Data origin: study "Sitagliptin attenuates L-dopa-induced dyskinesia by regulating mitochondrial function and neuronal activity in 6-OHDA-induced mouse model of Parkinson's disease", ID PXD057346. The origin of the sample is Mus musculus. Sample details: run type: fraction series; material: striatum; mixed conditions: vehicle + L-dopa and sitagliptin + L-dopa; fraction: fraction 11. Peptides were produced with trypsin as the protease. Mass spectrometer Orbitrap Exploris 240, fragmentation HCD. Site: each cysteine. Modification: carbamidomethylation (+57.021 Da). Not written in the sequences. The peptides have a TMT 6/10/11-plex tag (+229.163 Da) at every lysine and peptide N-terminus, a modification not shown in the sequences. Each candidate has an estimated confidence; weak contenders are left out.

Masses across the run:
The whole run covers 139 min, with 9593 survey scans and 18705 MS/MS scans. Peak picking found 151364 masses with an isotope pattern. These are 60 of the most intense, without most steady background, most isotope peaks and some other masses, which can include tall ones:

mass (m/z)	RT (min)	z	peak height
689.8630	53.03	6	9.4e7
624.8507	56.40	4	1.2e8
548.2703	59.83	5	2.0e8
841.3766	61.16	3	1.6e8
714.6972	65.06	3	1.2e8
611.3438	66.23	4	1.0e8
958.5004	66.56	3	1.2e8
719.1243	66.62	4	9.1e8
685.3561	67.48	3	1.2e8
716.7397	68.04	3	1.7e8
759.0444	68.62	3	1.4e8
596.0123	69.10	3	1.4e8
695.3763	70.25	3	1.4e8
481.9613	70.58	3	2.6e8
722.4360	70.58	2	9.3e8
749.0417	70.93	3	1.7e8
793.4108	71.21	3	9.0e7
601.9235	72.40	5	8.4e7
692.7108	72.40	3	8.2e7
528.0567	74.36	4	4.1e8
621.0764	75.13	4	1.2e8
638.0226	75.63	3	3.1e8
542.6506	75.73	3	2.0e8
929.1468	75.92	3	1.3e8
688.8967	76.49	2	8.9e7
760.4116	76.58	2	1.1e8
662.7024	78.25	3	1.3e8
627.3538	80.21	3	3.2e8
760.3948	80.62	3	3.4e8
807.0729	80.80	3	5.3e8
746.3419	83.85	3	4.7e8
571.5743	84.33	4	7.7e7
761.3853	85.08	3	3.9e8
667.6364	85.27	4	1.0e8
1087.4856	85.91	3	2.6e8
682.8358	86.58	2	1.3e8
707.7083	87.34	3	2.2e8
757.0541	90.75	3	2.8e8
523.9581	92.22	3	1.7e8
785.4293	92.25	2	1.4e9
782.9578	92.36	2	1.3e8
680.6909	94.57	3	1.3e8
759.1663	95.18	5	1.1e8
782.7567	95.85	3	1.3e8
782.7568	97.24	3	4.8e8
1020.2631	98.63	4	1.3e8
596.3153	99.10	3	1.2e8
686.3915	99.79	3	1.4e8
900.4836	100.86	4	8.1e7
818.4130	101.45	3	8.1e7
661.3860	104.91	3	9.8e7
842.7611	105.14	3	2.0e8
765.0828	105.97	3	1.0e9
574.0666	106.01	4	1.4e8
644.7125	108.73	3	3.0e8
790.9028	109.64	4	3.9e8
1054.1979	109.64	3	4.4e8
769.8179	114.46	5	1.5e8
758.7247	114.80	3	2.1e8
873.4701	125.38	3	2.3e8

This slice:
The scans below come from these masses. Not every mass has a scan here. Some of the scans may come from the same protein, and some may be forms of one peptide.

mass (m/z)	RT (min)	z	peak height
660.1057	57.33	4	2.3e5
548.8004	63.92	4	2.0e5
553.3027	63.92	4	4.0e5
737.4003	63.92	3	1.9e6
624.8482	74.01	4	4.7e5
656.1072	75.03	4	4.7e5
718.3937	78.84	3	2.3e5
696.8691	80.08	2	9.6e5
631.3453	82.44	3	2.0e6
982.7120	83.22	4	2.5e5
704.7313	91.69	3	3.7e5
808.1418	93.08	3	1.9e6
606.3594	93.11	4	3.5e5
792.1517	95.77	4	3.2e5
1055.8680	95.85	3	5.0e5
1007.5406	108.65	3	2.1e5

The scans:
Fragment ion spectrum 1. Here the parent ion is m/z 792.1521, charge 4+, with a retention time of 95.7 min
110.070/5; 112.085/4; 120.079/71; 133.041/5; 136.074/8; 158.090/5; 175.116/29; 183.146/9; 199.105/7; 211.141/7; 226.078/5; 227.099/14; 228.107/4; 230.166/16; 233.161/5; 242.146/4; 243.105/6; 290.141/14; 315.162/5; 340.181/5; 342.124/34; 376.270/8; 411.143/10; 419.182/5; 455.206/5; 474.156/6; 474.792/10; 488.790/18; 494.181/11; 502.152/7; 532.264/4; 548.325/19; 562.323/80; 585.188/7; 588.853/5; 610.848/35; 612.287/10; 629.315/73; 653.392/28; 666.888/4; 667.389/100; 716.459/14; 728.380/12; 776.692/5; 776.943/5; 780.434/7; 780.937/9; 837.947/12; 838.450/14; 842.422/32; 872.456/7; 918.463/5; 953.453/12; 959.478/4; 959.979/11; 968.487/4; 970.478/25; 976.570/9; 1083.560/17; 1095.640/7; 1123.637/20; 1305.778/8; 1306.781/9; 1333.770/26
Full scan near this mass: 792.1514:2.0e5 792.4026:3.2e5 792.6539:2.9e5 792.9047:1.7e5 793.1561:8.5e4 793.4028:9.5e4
Rank 1: EKPYFPIPEDCTFIQNVPLEDR
Confidence in the match: 0.99
Other candidates: none found
From: Heterogeneous nuclear ribonucleoprotein U (Hnrnpu, Q8VEK3)
Fragment matches: [(112.085, "imm. R-17"), (120.079, "imm. F"), (133.041, "imm. C(cam)"), (136.074, "imm. Y"), (158.090, "y1-17"), (175.116, "y1"), (183.146, "int PI-28"), (199.105, "int PE-28"), (211.141, "int PI"), (227.099, "int PE"), (230.166, "intact tag"), (242.146, "int IQ"), (243.105, "int QN"), (290.141, "y2"), (315.162, "y5^2+"), (340.181, "int IPE"), (342.124, "int PED"), (419.182, "y3"), (455.206, "int IPED"), (488.790, "b4^2+"), (502.152, "int PEDC"), (532.264, "y4"), (562.323, "b5^2+"), (610.848, "b6^2+"), (612.287, "y5-17"), (629.315, "y5"), (667.389, "b7^2+"), (716.459, "b2"), (728.380, "y6"), (780.434, "b9^2+"), (780.937, "b9^2+ iso1"), (837.947, "b10^2+"), (838.450, "b10^2+ iso1"), (842.422, "y7"), (953.453, "y8-17"), (959.478, "b12-18^2+"), (959.979, "b12-17^2+"), (968.487, "b12^2+"), (970.478, "y8"), (976.570, "b4"), (1083.560, "y9"), (1095.640, "a5"), (1123.637, "b5"), (1305.778, "a7"), (1306.781, "a7 iso1"), (1333.770, "b7")]

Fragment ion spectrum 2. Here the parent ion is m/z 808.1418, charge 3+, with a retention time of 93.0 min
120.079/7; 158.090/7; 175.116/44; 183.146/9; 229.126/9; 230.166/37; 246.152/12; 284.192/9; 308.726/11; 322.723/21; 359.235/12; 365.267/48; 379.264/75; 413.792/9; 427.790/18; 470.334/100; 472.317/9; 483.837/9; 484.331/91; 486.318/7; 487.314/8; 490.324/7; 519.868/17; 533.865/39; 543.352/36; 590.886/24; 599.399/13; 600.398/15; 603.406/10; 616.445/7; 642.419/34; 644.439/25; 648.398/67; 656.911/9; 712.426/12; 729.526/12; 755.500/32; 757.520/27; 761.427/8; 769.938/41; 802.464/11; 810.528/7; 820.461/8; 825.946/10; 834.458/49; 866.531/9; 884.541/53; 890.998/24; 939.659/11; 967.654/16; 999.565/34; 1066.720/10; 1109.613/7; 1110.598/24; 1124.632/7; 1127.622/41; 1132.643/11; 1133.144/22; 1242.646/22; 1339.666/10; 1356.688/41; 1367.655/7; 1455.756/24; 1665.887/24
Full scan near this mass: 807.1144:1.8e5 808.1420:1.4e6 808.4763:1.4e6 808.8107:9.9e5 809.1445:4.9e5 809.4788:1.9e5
Rank 1: GKLPIVNDQDELVAIIAR
Confidence in the match: 0.99
Other candidates: none found
From: Inosine-5'-monophosphate dehydrogenase 1 (Impdh1, P50096)
Fragment matches: [(158.090, "y1-17"), (175.116, "y1"), (229.126, "y2-17"), (230.166, "intact tag"), (246.152, "y2"), (284.192, "int LVA"), (322.723, "b2^2+"), (359.235, "y3"), (379.264, "b3^2+"), (427.790, "b4^2+"), (472.317, "y4"), (484.331, "b5^2+"), (533.865, "b6^2+"), (543.352, "y5"), (590.886, "b7^2+"), (616.445, "a2"), (642.419, "y6"), (644.439, "b2"), (648.398, "b8^2+"), (712.426, "b9^2+"), (729.526, "a3"), (755.500, "y7"), (757.520, "b3"), (761.427, "b10-17^2+"), (769.938, "b10^2+"), (802.464, "precursor-17^3+"), (825.946, "b11-17^2+"), (834.458, "b11^2+"), (866.531, "y8-18"), (884.541, "y8"), (890.998, "b12^2+"), (939.659, "a5"), (967.654, "b5"), (999.565, "y9"), (1066.720, "b6"), (1109.613, "y10-18"), (1110.598, "y10-17"), (1127.622, "y10"), (1242.646, "y11"), (1339.666, "y12-17"), (1356.688, "y12"), (1455.756, "y13"), (1665.887, "y15")]

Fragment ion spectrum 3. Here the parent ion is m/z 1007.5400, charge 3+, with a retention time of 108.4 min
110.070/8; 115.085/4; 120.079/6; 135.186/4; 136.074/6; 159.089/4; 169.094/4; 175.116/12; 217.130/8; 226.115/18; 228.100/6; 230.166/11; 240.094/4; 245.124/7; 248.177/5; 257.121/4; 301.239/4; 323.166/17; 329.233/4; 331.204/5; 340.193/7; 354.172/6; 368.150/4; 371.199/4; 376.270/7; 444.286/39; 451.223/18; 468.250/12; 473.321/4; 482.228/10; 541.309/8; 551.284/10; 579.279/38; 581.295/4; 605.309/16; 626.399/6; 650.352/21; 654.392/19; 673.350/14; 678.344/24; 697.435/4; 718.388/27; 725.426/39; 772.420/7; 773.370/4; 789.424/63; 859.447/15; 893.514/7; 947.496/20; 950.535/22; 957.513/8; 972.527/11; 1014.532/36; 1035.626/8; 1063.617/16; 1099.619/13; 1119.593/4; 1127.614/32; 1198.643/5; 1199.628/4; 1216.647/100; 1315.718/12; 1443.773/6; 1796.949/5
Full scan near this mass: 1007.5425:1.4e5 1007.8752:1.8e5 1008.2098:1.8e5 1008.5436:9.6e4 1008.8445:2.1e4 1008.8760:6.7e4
Rank 1: VM[+15.9949]ELAPAGLPPQQQVPFLSVGGDIGVR
Confidence in the match: 0.99
Other candidates: none found
From: eEF1A lysine and N-terminal methyltransferase (Mettl13, Q91YR5)
Fragment matches: [(120.079, "imm. F"), (169.094, "int AP"), (175.116, "y1"), (217.130, "int PF-28"), (226.115, "int PQ"), (230.166, "intact tag"), (245.124, "int PF"), (257.121, "int QQ"), (301.239, "a1"), (323.166, "int PPQ"), (329.233, "b1"), (331.204, "y3"), (354.172, "int PQQ"), (444.286, "y4"), (451.223, "int PPQQ"), (482.228, "int PQQQ"), (541.309, "b3-64"), (579.279, "int PPQQQ"), (581.295, "int PQQQV"), (605.309, "b3"), (654.392, "b4-64"), (673.350, "y7"), (678.344, "int PPQQQV"), (718.388, "b4"), (725.426, "b5-64"), (772.420, "y8"), (789.424, "b5"), (859.447, "y9"), (893.514, "b7-64"), (947.496, "y18^2+"), (950.535, "b8-64"), (957.513, "b7"), (972.527, "y10"), (1014.532, "b8"), (1063.617, "b9-64"), (1099.619, "a9"), (1119.593, "y11"), (1127.614, "b9"), (1198.643, "y12-18"), (1199.628, "y12-17"), (1216.647, "y12"), (1315.718, "y13"), (1443.773, "y14"), (1796.949, "y17")]

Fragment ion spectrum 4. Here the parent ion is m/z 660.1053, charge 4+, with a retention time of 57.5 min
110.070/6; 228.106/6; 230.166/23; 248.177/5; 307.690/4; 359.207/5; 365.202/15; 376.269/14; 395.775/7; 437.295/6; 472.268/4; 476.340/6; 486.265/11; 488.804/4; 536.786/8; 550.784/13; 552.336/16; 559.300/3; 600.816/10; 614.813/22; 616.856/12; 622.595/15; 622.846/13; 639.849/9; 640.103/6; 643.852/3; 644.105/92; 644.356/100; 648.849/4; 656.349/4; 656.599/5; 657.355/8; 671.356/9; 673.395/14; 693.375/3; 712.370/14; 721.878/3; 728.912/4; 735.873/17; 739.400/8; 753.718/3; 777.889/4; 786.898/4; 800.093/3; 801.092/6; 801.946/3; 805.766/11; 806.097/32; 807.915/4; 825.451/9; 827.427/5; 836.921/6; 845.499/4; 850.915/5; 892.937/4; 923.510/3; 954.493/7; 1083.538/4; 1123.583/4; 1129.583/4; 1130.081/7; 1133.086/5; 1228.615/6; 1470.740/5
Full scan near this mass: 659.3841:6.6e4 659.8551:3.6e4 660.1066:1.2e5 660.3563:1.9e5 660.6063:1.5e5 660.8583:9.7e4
Rank 1: EVRDLEEQIETEM[+15.9949]GKK
Confidence in the match: 0.99
Other candidates: none found
From: Coiled-coil domain-containing protein 22 (Ccdc22, Q9JIG7)
Fragment matches: [(230.166, "intact tag"), (307.690, "b3^2+"), (359.207, "b1"), (365.202, "b4^2+"), (376.269, "y1"), (395.775, "y3^2+"), (486.265, "b6^2+"), (550.784, "b7^2+"), (614.813, "b8^2+"), (616.856, "y7-64^2+"), (639.849, "y7-18^2+"), (644.105, "precursor-64^4+"), (644.356, "precursor-64^4+ iso1"), (648.849, "y7^2+"), (671.356, "b9^2+"), (712.370, "b4-17"), (735.873, "b10^2+"), (777.889, "b11-17^2+"), (825.451, "b5-17"), (850.915, "b12^2+"), (954.493, "b6-17"), (1083.538, "b7-17"), (1228.615, "b8"), (1470.740, "b10")]

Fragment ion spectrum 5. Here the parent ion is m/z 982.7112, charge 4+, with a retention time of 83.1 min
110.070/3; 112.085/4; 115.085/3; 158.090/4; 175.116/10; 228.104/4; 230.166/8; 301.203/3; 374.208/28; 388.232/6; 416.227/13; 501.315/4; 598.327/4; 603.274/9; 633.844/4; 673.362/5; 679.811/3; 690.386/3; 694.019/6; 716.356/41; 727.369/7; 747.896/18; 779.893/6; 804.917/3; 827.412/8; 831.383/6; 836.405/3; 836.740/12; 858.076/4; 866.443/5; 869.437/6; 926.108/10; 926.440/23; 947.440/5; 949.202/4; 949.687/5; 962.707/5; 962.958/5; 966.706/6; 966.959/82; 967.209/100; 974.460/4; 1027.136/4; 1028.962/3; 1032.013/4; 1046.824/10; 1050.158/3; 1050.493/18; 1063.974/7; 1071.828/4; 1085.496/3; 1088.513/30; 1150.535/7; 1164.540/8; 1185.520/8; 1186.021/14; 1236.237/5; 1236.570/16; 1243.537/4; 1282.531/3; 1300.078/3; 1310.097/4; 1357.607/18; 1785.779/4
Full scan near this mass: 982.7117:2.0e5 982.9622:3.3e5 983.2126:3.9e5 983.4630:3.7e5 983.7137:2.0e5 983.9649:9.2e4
Rank 1: ADLM[+15.9949]DRLQAALDNEAGGRPAMEPGN[+0.9840]GSLDLGGDAAGR
Confidence in the match: 0.90
Other candidates: none found
From: Heterogeneous nuclear ribonucleoprotein U (Hnrnpu, Q8VEK3)
Fragment matches: [(112.085, "imm. R-17"), (158.090, "y1-17"), (175.116, "y1"), (230.166, "intact tag"), (301.203, "b1"), (374.208, "y4"), (388.232, "a2"), (416.227, "b2"), (501.315, "a3"), (603.274, "y7"), (716.356, "y8"), (727.369, "b5-64"), (779.893, "b12^2+"), (831.383, "y9"), (947.440, "b25^3+"), (966.706, "precursor-64^4+"), (1063.974, "y23^2+"), (1088.513, "y12"), (1185.520, "y25^2+"), (1186.021, "y25^2+ iso1"), (1243.537, "y14-17"), (1357.607, "y15"), (1785.779, "y19")]

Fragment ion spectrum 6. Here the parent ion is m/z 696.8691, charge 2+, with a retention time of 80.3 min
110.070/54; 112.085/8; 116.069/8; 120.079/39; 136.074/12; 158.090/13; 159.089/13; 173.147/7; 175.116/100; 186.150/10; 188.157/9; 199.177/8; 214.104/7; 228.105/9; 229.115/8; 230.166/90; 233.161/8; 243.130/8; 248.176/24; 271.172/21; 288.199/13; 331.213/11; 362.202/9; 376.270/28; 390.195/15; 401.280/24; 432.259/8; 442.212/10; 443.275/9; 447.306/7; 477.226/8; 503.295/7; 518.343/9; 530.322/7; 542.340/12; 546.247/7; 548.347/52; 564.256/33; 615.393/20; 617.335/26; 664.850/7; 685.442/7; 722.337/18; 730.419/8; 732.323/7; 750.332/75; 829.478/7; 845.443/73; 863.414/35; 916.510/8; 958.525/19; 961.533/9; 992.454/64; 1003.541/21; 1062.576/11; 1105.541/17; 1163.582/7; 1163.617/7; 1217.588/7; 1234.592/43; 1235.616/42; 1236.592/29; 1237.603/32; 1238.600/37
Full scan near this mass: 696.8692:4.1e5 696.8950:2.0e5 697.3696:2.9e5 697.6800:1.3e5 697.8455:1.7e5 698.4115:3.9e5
Rank 1: CSSWIELIR
Confidence in the match: 0.99
Other candidates: none found
From: C2 domain-containing protein 5 (C2cd5, A0A0N4SW93)
Fragment matches: [(112.085, "imm. R-17"), (158.090, "y1-17"), (159.089, "imm. W"), (175.116, "y1"), (230.166, "intact tag"), (271.172, "y2-17"), (288.199, "y2"), (362.202, "a1"), (390.195, "b1"), (401.280, "y3"), (477.226, "b2"), (530.322, "y4"), (546.247, "b3-18"), (564.256, "b3"), (722.337, "a4"), (732.323, "b4-18"), (750.332, "b4"), (829.478, "y6"), (863.414, "b5"), (916.510, "y7"), (992.454, "b6"), (1003.541, "y8"), (1105.541, "b7")]

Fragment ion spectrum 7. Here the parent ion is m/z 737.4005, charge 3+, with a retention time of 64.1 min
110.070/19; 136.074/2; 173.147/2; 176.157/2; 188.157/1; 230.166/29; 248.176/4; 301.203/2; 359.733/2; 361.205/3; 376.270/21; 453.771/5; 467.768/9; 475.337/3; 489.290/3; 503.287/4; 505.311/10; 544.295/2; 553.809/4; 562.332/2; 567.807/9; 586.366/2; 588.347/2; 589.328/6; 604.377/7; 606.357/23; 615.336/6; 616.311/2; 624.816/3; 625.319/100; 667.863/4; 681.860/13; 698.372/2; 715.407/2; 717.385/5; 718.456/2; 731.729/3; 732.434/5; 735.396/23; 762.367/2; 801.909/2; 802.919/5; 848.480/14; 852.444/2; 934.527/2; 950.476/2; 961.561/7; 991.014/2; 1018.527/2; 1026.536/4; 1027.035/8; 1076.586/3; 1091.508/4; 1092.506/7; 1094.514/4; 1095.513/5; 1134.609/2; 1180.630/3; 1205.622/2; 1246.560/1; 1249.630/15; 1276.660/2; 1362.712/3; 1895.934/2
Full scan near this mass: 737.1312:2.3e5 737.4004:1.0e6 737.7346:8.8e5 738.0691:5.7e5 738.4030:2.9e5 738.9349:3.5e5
Rank 1: MKSEAEDILETEK
Confidence in the match: 0.99
Other candidates: none found
From: Plasminogen receptor (KT) (Plgrkt, Q9D3P8)
Fragment matches: [(230.166, "intact tag"), (359.733, "b2^2+"), (361.205, "b1"), (376.270, "y1"), (467.768, "b4^2+"), (503.287, "b5^2+"), (505.311, "y2"), (567.807, "b6^2+"), (588.347, "y3-18"), (589.328, "y3-17"), (606.357, "y3"), (616.311, "b7-18^2+"), (625.319, "b7^2+"), (681.860, "b8^2+"), (717.385, "y4-18"), (718.456, "b2"), (731.729, "precursor-17^3+"), (735.396, "y4"), (802.919, "b10^2+"), (848.480, "y5"), (934.527, "b4"), (961.561, "y6"), (1076.586, "y7"), (1134.609, "b6"), (1205.622, "y8"), (1249.630, "b7"), (1276.660, "y9"), (1362.712, "b8")]

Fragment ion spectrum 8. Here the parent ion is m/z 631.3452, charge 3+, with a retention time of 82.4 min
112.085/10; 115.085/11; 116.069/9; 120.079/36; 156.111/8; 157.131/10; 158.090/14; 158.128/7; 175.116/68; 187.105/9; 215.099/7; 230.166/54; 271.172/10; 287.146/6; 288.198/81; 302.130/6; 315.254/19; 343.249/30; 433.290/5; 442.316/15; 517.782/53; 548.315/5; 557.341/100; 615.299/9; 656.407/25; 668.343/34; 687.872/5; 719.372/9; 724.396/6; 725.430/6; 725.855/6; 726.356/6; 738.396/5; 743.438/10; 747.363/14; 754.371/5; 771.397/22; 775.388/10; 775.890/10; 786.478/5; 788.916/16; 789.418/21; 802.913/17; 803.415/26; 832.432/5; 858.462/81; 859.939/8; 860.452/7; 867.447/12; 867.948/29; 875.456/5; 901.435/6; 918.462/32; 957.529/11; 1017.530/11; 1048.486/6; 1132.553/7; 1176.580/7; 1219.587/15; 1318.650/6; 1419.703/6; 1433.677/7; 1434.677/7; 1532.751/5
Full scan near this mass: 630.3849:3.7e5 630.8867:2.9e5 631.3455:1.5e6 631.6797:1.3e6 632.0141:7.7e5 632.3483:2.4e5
Rank 1: IVDVSDVFRNTELR
Confidence in the match: 0.99
Other candidates: none found
From: Aspartate--tRNA ligase, mitochondrial (Dars2, Q8BIP0)
Fragment matches: [(112.085, "imm. R-17"), (120.079, "imm. F"), (158.090, "y1-17"), (175.116, "y1"), (187.105, "int VS"), (215.099, "int VD"), (230.166, "intact tag"), (271.172, "y2-17"), (288.198, "y2"), (302.130, "int DVS"), (315.254, "a1"), (343.249, "b1"), (442.316, "b2"), (517.782, "y8^2+"), (557.341, "b3"), (615.299, "y5-17"), (656.407, "b4"), (668.343, "y11^2+"), (687.872, "b10^2+"), (725.430, "b5-18"), (725.855, "y12^2+"), (726.356, "y12^2+ iso1"), (738.396, "b11^2+"), (743.438, "b5"), (771.397, "y6-17"), (775.388, "y13^2+"), (775.890, "y13^2+ iso1"), (802.913, "b12^2+"), (803.415, "b12^2+ iso1"), (858.462, "b6"), (918.462, "y7-17"), (957.529, "b7"), (1017.530, "y8-17"), (1132.553, "y9-17"), (1219.587, "y10-17"), (1318.650, "y11-17"), (1433.677, "y12-17"), (1434.677, "y12-17 iso1"), (1532.751, "y13-17")]

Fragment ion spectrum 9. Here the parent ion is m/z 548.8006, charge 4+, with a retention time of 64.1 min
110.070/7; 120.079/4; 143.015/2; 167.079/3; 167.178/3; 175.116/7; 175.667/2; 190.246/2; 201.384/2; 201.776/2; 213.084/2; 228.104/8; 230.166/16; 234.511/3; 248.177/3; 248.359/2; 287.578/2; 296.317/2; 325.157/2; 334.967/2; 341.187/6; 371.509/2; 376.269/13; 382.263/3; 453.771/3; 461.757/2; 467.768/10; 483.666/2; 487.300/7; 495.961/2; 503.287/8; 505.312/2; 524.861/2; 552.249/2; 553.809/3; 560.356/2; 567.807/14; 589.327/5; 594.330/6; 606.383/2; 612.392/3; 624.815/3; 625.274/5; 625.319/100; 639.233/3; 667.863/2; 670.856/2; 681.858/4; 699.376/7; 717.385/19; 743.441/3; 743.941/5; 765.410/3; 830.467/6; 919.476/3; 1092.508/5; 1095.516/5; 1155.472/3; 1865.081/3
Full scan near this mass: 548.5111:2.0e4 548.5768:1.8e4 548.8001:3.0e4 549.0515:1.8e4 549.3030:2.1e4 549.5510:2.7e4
Rank 1: MKSEAEDILET[-18.0106]EK
Confidence in the match: 0.50
Other candidates: MKSEAEDILE[-18.0106]TEK [0.35]; anything else [0.15]
The fragments leave the site open.
From: Plasminogen receptor (KT) (Plgrkt, Q9D3P8)
Fragment matches (first sequence): [(213.084, "int ET[-18.0106]"), (230.166, "intact tag"), (376.269, "y1"), (467.768, "b4^2+"), (487.300, "y2-18"), (503.287, "b5^2+"), (505.312, "y2"), (567.807, "b6^2+"), (625.319, "b7^2+"), (681.858, "b8^2+"), (699.376, "y4-18"), (717.385, "y4"), (830.467, "y5")]

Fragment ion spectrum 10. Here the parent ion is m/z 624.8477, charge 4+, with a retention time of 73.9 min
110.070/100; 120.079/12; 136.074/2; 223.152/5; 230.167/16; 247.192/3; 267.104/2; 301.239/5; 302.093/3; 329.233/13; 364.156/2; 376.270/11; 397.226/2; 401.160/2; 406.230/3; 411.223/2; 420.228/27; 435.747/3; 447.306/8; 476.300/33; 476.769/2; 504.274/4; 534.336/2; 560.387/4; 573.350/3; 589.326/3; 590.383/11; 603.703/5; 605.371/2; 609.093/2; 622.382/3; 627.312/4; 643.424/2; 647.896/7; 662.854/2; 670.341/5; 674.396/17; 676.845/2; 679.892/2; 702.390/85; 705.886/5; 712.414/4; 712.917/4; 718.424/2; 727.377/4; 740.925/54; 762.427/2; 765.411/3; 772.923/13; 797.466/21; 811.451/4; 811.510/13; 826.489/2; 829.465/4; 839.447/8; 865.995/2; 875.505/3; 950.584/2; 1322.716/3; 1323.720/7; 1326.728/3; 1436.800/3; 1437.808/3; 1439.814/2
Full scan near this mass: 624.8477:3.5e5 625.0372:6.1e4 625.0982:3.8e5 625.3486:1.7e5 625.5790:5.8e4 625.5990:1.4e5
Rank 1: VFPEHIGEDVLRPAM[+15.9949]LAK
Confidence in the match: 0.99
Other candidates: none found
From: KIF-binding protein (Kifbp, Q6ZPU9)
Fragment matches: [(110.070, "imm. H"), (120.079, "imm. F"), (230.167, "intact tag"), (267.104, "int EH"), (301.239, "a1"), (302.093, "int GED"), (329.233, "b1"), (364.156, "int PEH"), (376.270, "y1"), (401.160, "int GEDV"), (411.223, "b5-18^2+"), (420.228, "b5^2+"), (447.306, "y2"), (476.300, "b2"), (476.769, "b6^2+"), (560.387, "y3"), (573.350, "b3"), (590.383, "y9-64^2+"), (622.382, "y9^2+"), (627.312, "b9^2+"), (643.424, "y4-64"), (647.896, "y10-64^2+"), (674.396, "a4"), (676.845, "b10^2+"), (679.892, "y10^2+"), (702.390, "b4"), (740.925, "y12-64^2+"), (772.923, "y12^2+"), (797.466, "y13-64^2+"), (811.451, "a5"), (811.510, "y6-64"), (829.465, "y13^2+"), (839.447, "b5"), (875.505, "y6")]

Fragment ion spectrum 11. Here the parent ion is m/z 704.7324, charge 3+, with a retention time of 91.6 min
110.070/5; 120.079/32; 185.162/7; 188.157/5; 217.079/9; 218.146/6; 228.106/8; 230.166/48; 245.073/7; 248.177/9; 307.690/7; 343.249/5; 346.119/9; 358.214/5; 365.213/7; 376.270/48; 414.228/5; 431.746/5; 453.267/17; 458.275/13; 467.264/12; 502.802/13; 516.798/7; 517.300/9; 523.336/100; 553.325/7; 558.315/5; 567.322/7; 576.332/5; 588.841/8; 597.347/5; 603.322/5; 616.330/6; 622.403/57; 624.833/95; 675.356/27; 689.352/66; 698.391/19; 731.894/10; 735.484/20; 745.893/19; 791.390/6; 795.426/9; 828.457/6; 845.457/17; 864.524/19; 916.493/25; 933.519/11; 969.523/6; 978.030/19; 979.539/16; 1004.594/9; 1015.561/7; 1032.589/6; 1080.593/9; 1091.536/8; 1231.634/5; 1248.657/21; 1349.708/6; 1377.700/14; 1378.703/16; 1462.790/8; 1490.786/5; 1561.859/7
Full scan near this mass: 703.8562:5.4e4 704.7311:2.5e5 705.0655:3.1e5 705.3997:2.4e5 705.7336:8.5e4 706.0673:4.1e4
Rank 1: LDRTFAVTDELVFK
Confidence in the match: 0.99
Other candidates: none found
From: Coiled-coil domain-containing protein 22 (Ccdc22, Q9JIG7)
Fragment matches: [(120.079, "imm. F"), (217.079, "int TD"), (230.166, "intact tag"), (245.073, "int DE"), (307.690, "b3^2+"), (343.249, "b1"), (346.119, "int TDE"), (358.214, "b4^2+"), (376.270, "y1"), (431.746, "b5^2+"), (458.275, "b2"), (467.264, "b6^2+"), (516.798, "b7^2+"), (517.300, "b7^2+ iso1"), (523.336, "y2"), (558.315, "b8-18^2+"), (567.322, "b8^2+"), (597.347, "b3-17"), (622.403, "y3"), (624.833, "b9^2+"), (689.352, "b10^2+"), (698.391, "b4-17"), (735.484, "y4"), (745.893, "b11^2+"), (795.426, "b12^2+"), (845.457, "b5-17"), (864.524, "y5"), (916.493, "b6-17"), (933.519, "b6"), (1004.594, "a7"), (1015.561, "b7-17"), (1032.589, "b7"), (1080.593, "y7"), (1231.634, "b9-17"), (1248.657, "b9"), (1349.708, "a10"), (1377.700, "b10"), (1378.703, "b10 iso1"), (1462.790, "a11"), (1490.786, "b11")]

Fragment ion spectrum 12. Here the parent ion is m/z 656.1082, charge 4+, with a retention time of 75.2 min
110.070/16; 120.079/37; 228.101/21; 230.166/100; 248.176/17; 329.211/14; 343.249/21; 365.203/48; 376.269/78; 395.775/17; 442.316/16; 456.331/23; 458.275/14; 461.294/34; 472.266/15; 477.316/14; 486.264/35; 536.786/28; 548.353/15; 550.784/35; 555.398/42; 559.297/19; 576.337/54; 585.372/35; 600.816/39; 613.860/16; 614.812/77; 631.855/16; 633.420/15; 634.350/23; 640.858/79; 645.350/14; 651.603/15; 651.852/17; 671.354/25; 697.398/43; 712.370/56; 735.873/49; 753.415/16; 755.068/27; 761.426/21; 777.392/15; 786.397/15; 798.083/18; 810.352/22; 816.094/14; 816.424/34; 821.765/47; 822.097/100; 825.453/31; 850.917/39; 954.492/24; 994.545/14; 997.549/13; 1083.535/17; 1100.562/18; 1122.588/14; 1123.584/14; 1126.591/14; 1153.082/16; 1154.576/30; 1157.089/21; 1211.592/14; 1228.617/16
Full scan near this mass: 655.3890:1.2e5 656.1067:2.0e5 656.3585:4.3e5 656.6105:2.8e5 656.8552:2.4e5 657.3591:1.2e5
Compared with scan 4, the neutral mass is about 15.99 Da lighter. Recurring here: scan 4's b7^2+, b8, b8^2+, b9^2+, b10^2+, b12^2+, y1 and y3^2+. Moved by the same mass, divided by the ion's charge: that scan's y7^2+ to 640.858.
Rank 1: EVRDLEEQIETEMGKK
Confidence in the match: 0.99
Other candidates: none found
From: Coiled-coil domain-containing protein 22 (Ccdc22, Q9JIG7)
Fragment matches: [(230.166, "intact tag"), (365.203, "b4^2+"), (376.269, "y1"), (395.775, "y3^2+"), (458.275, "b2"), (461.294, "y4^2+"), (486.264, "b6^2+"), (550.784, "b7^2+"), (576.337, "y6^2+"), (614.812, "b8^2+"), (631.855, "y7-18^2+"), (640.858, "y7^2+"), (651.603, "precursor-18^4+"), (651.852, "precursor-17^4+"), (671.354, "b9^2+"), (697.398, "y8^2+"), (712.370, "b4-17"), (735.873, "b10^2+"), (755.068, "y15^3+"), (761.426, "y9^2+"), (777.392, "b11-18^2+"), (786.397, "b11^2+"), (825.453, "b5-17"), (850.917, "b12^2+"), (954.492, "b6-17"), (1083.535, "b7-17"), (1100.562, "b7"), (1211.592, "b8-17"), (1228.617, "b8")]

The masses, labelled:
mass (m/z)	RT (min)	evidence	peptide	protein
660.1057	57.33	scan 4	EVRDLEEQIETEM[+15.9949]GKK	Ccdc22
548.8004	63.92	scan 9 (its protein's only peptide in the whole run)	MKSEAEDILET[-18.0106]EK (site uncertain)	Plgrkt (rests on one peptide)
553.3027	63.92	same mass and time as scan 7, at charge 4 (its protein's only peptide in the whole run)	MKSEAEDILETEK	Plgrkt (rests on one peptide)
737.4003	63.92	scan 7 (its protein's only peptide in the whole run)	MKSEAEDILETEK	Plgrkt (rests on one peptide)
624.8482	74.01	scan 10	VFPEHIGEDVLRPAM[+15.9949]LAK	Kifbp
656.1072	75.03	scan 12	EVRDLEEQIETEMGKK	Ccdc22
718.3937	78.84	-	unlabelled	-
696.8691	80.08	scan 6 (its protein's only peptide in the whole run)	CSSWIELIR	C2cd5 (rests on one peptide)
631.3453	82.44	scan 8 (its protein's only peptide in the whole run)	IVDVSDVFRNTELR	Dars2 (rests on one peptide)
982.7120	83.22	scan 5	ADLM[+15.9949]DRLQAALDNEAGGRPAMEPGN[+0.9840]GSLDLGGDAAGR	Hnrnpu
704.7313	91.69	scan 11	LDRTFAVTDELVFK	Ccdc22
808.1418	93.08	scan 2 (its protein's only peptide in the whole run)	GKLPIVNDQDELVAIIAR	Impdh1 (rests on one peptide)
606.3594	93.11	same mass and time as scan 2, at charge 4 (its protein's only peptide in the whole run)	GKLPIVNDQDELVAIIAR	Impdh1 (rests on one peptide)
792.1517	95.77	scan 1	EKPYFPIPEDCTFIQNVPLEDR	Hnrnpu
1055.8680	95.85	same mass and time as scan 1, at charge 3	EKPYFPIPEDCTFIQNVPLEDR	Hnrnpu
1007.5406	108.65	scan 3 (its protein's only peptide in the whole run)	VM[+15.9949]ELAPAGLPPQQQVPFLSVGGDIGVR	Mettl13 (rests on one peptide)

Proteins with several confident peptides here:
- Scans 1 and 5: 2 peptides of Heterogeneous nuclear ribonucleoprotein U (Hnrnpu, Q8VEK3). These scans cover residues 32-68 and 439-460 of its 800 residues.
- Scans 4, 11 and 12: 2 peptides of Coiled-coil domain-containing protein 22 (Ccdc22, Q9JIG7). These scans cover residues 532-545 and 583-598 of its 627 residues.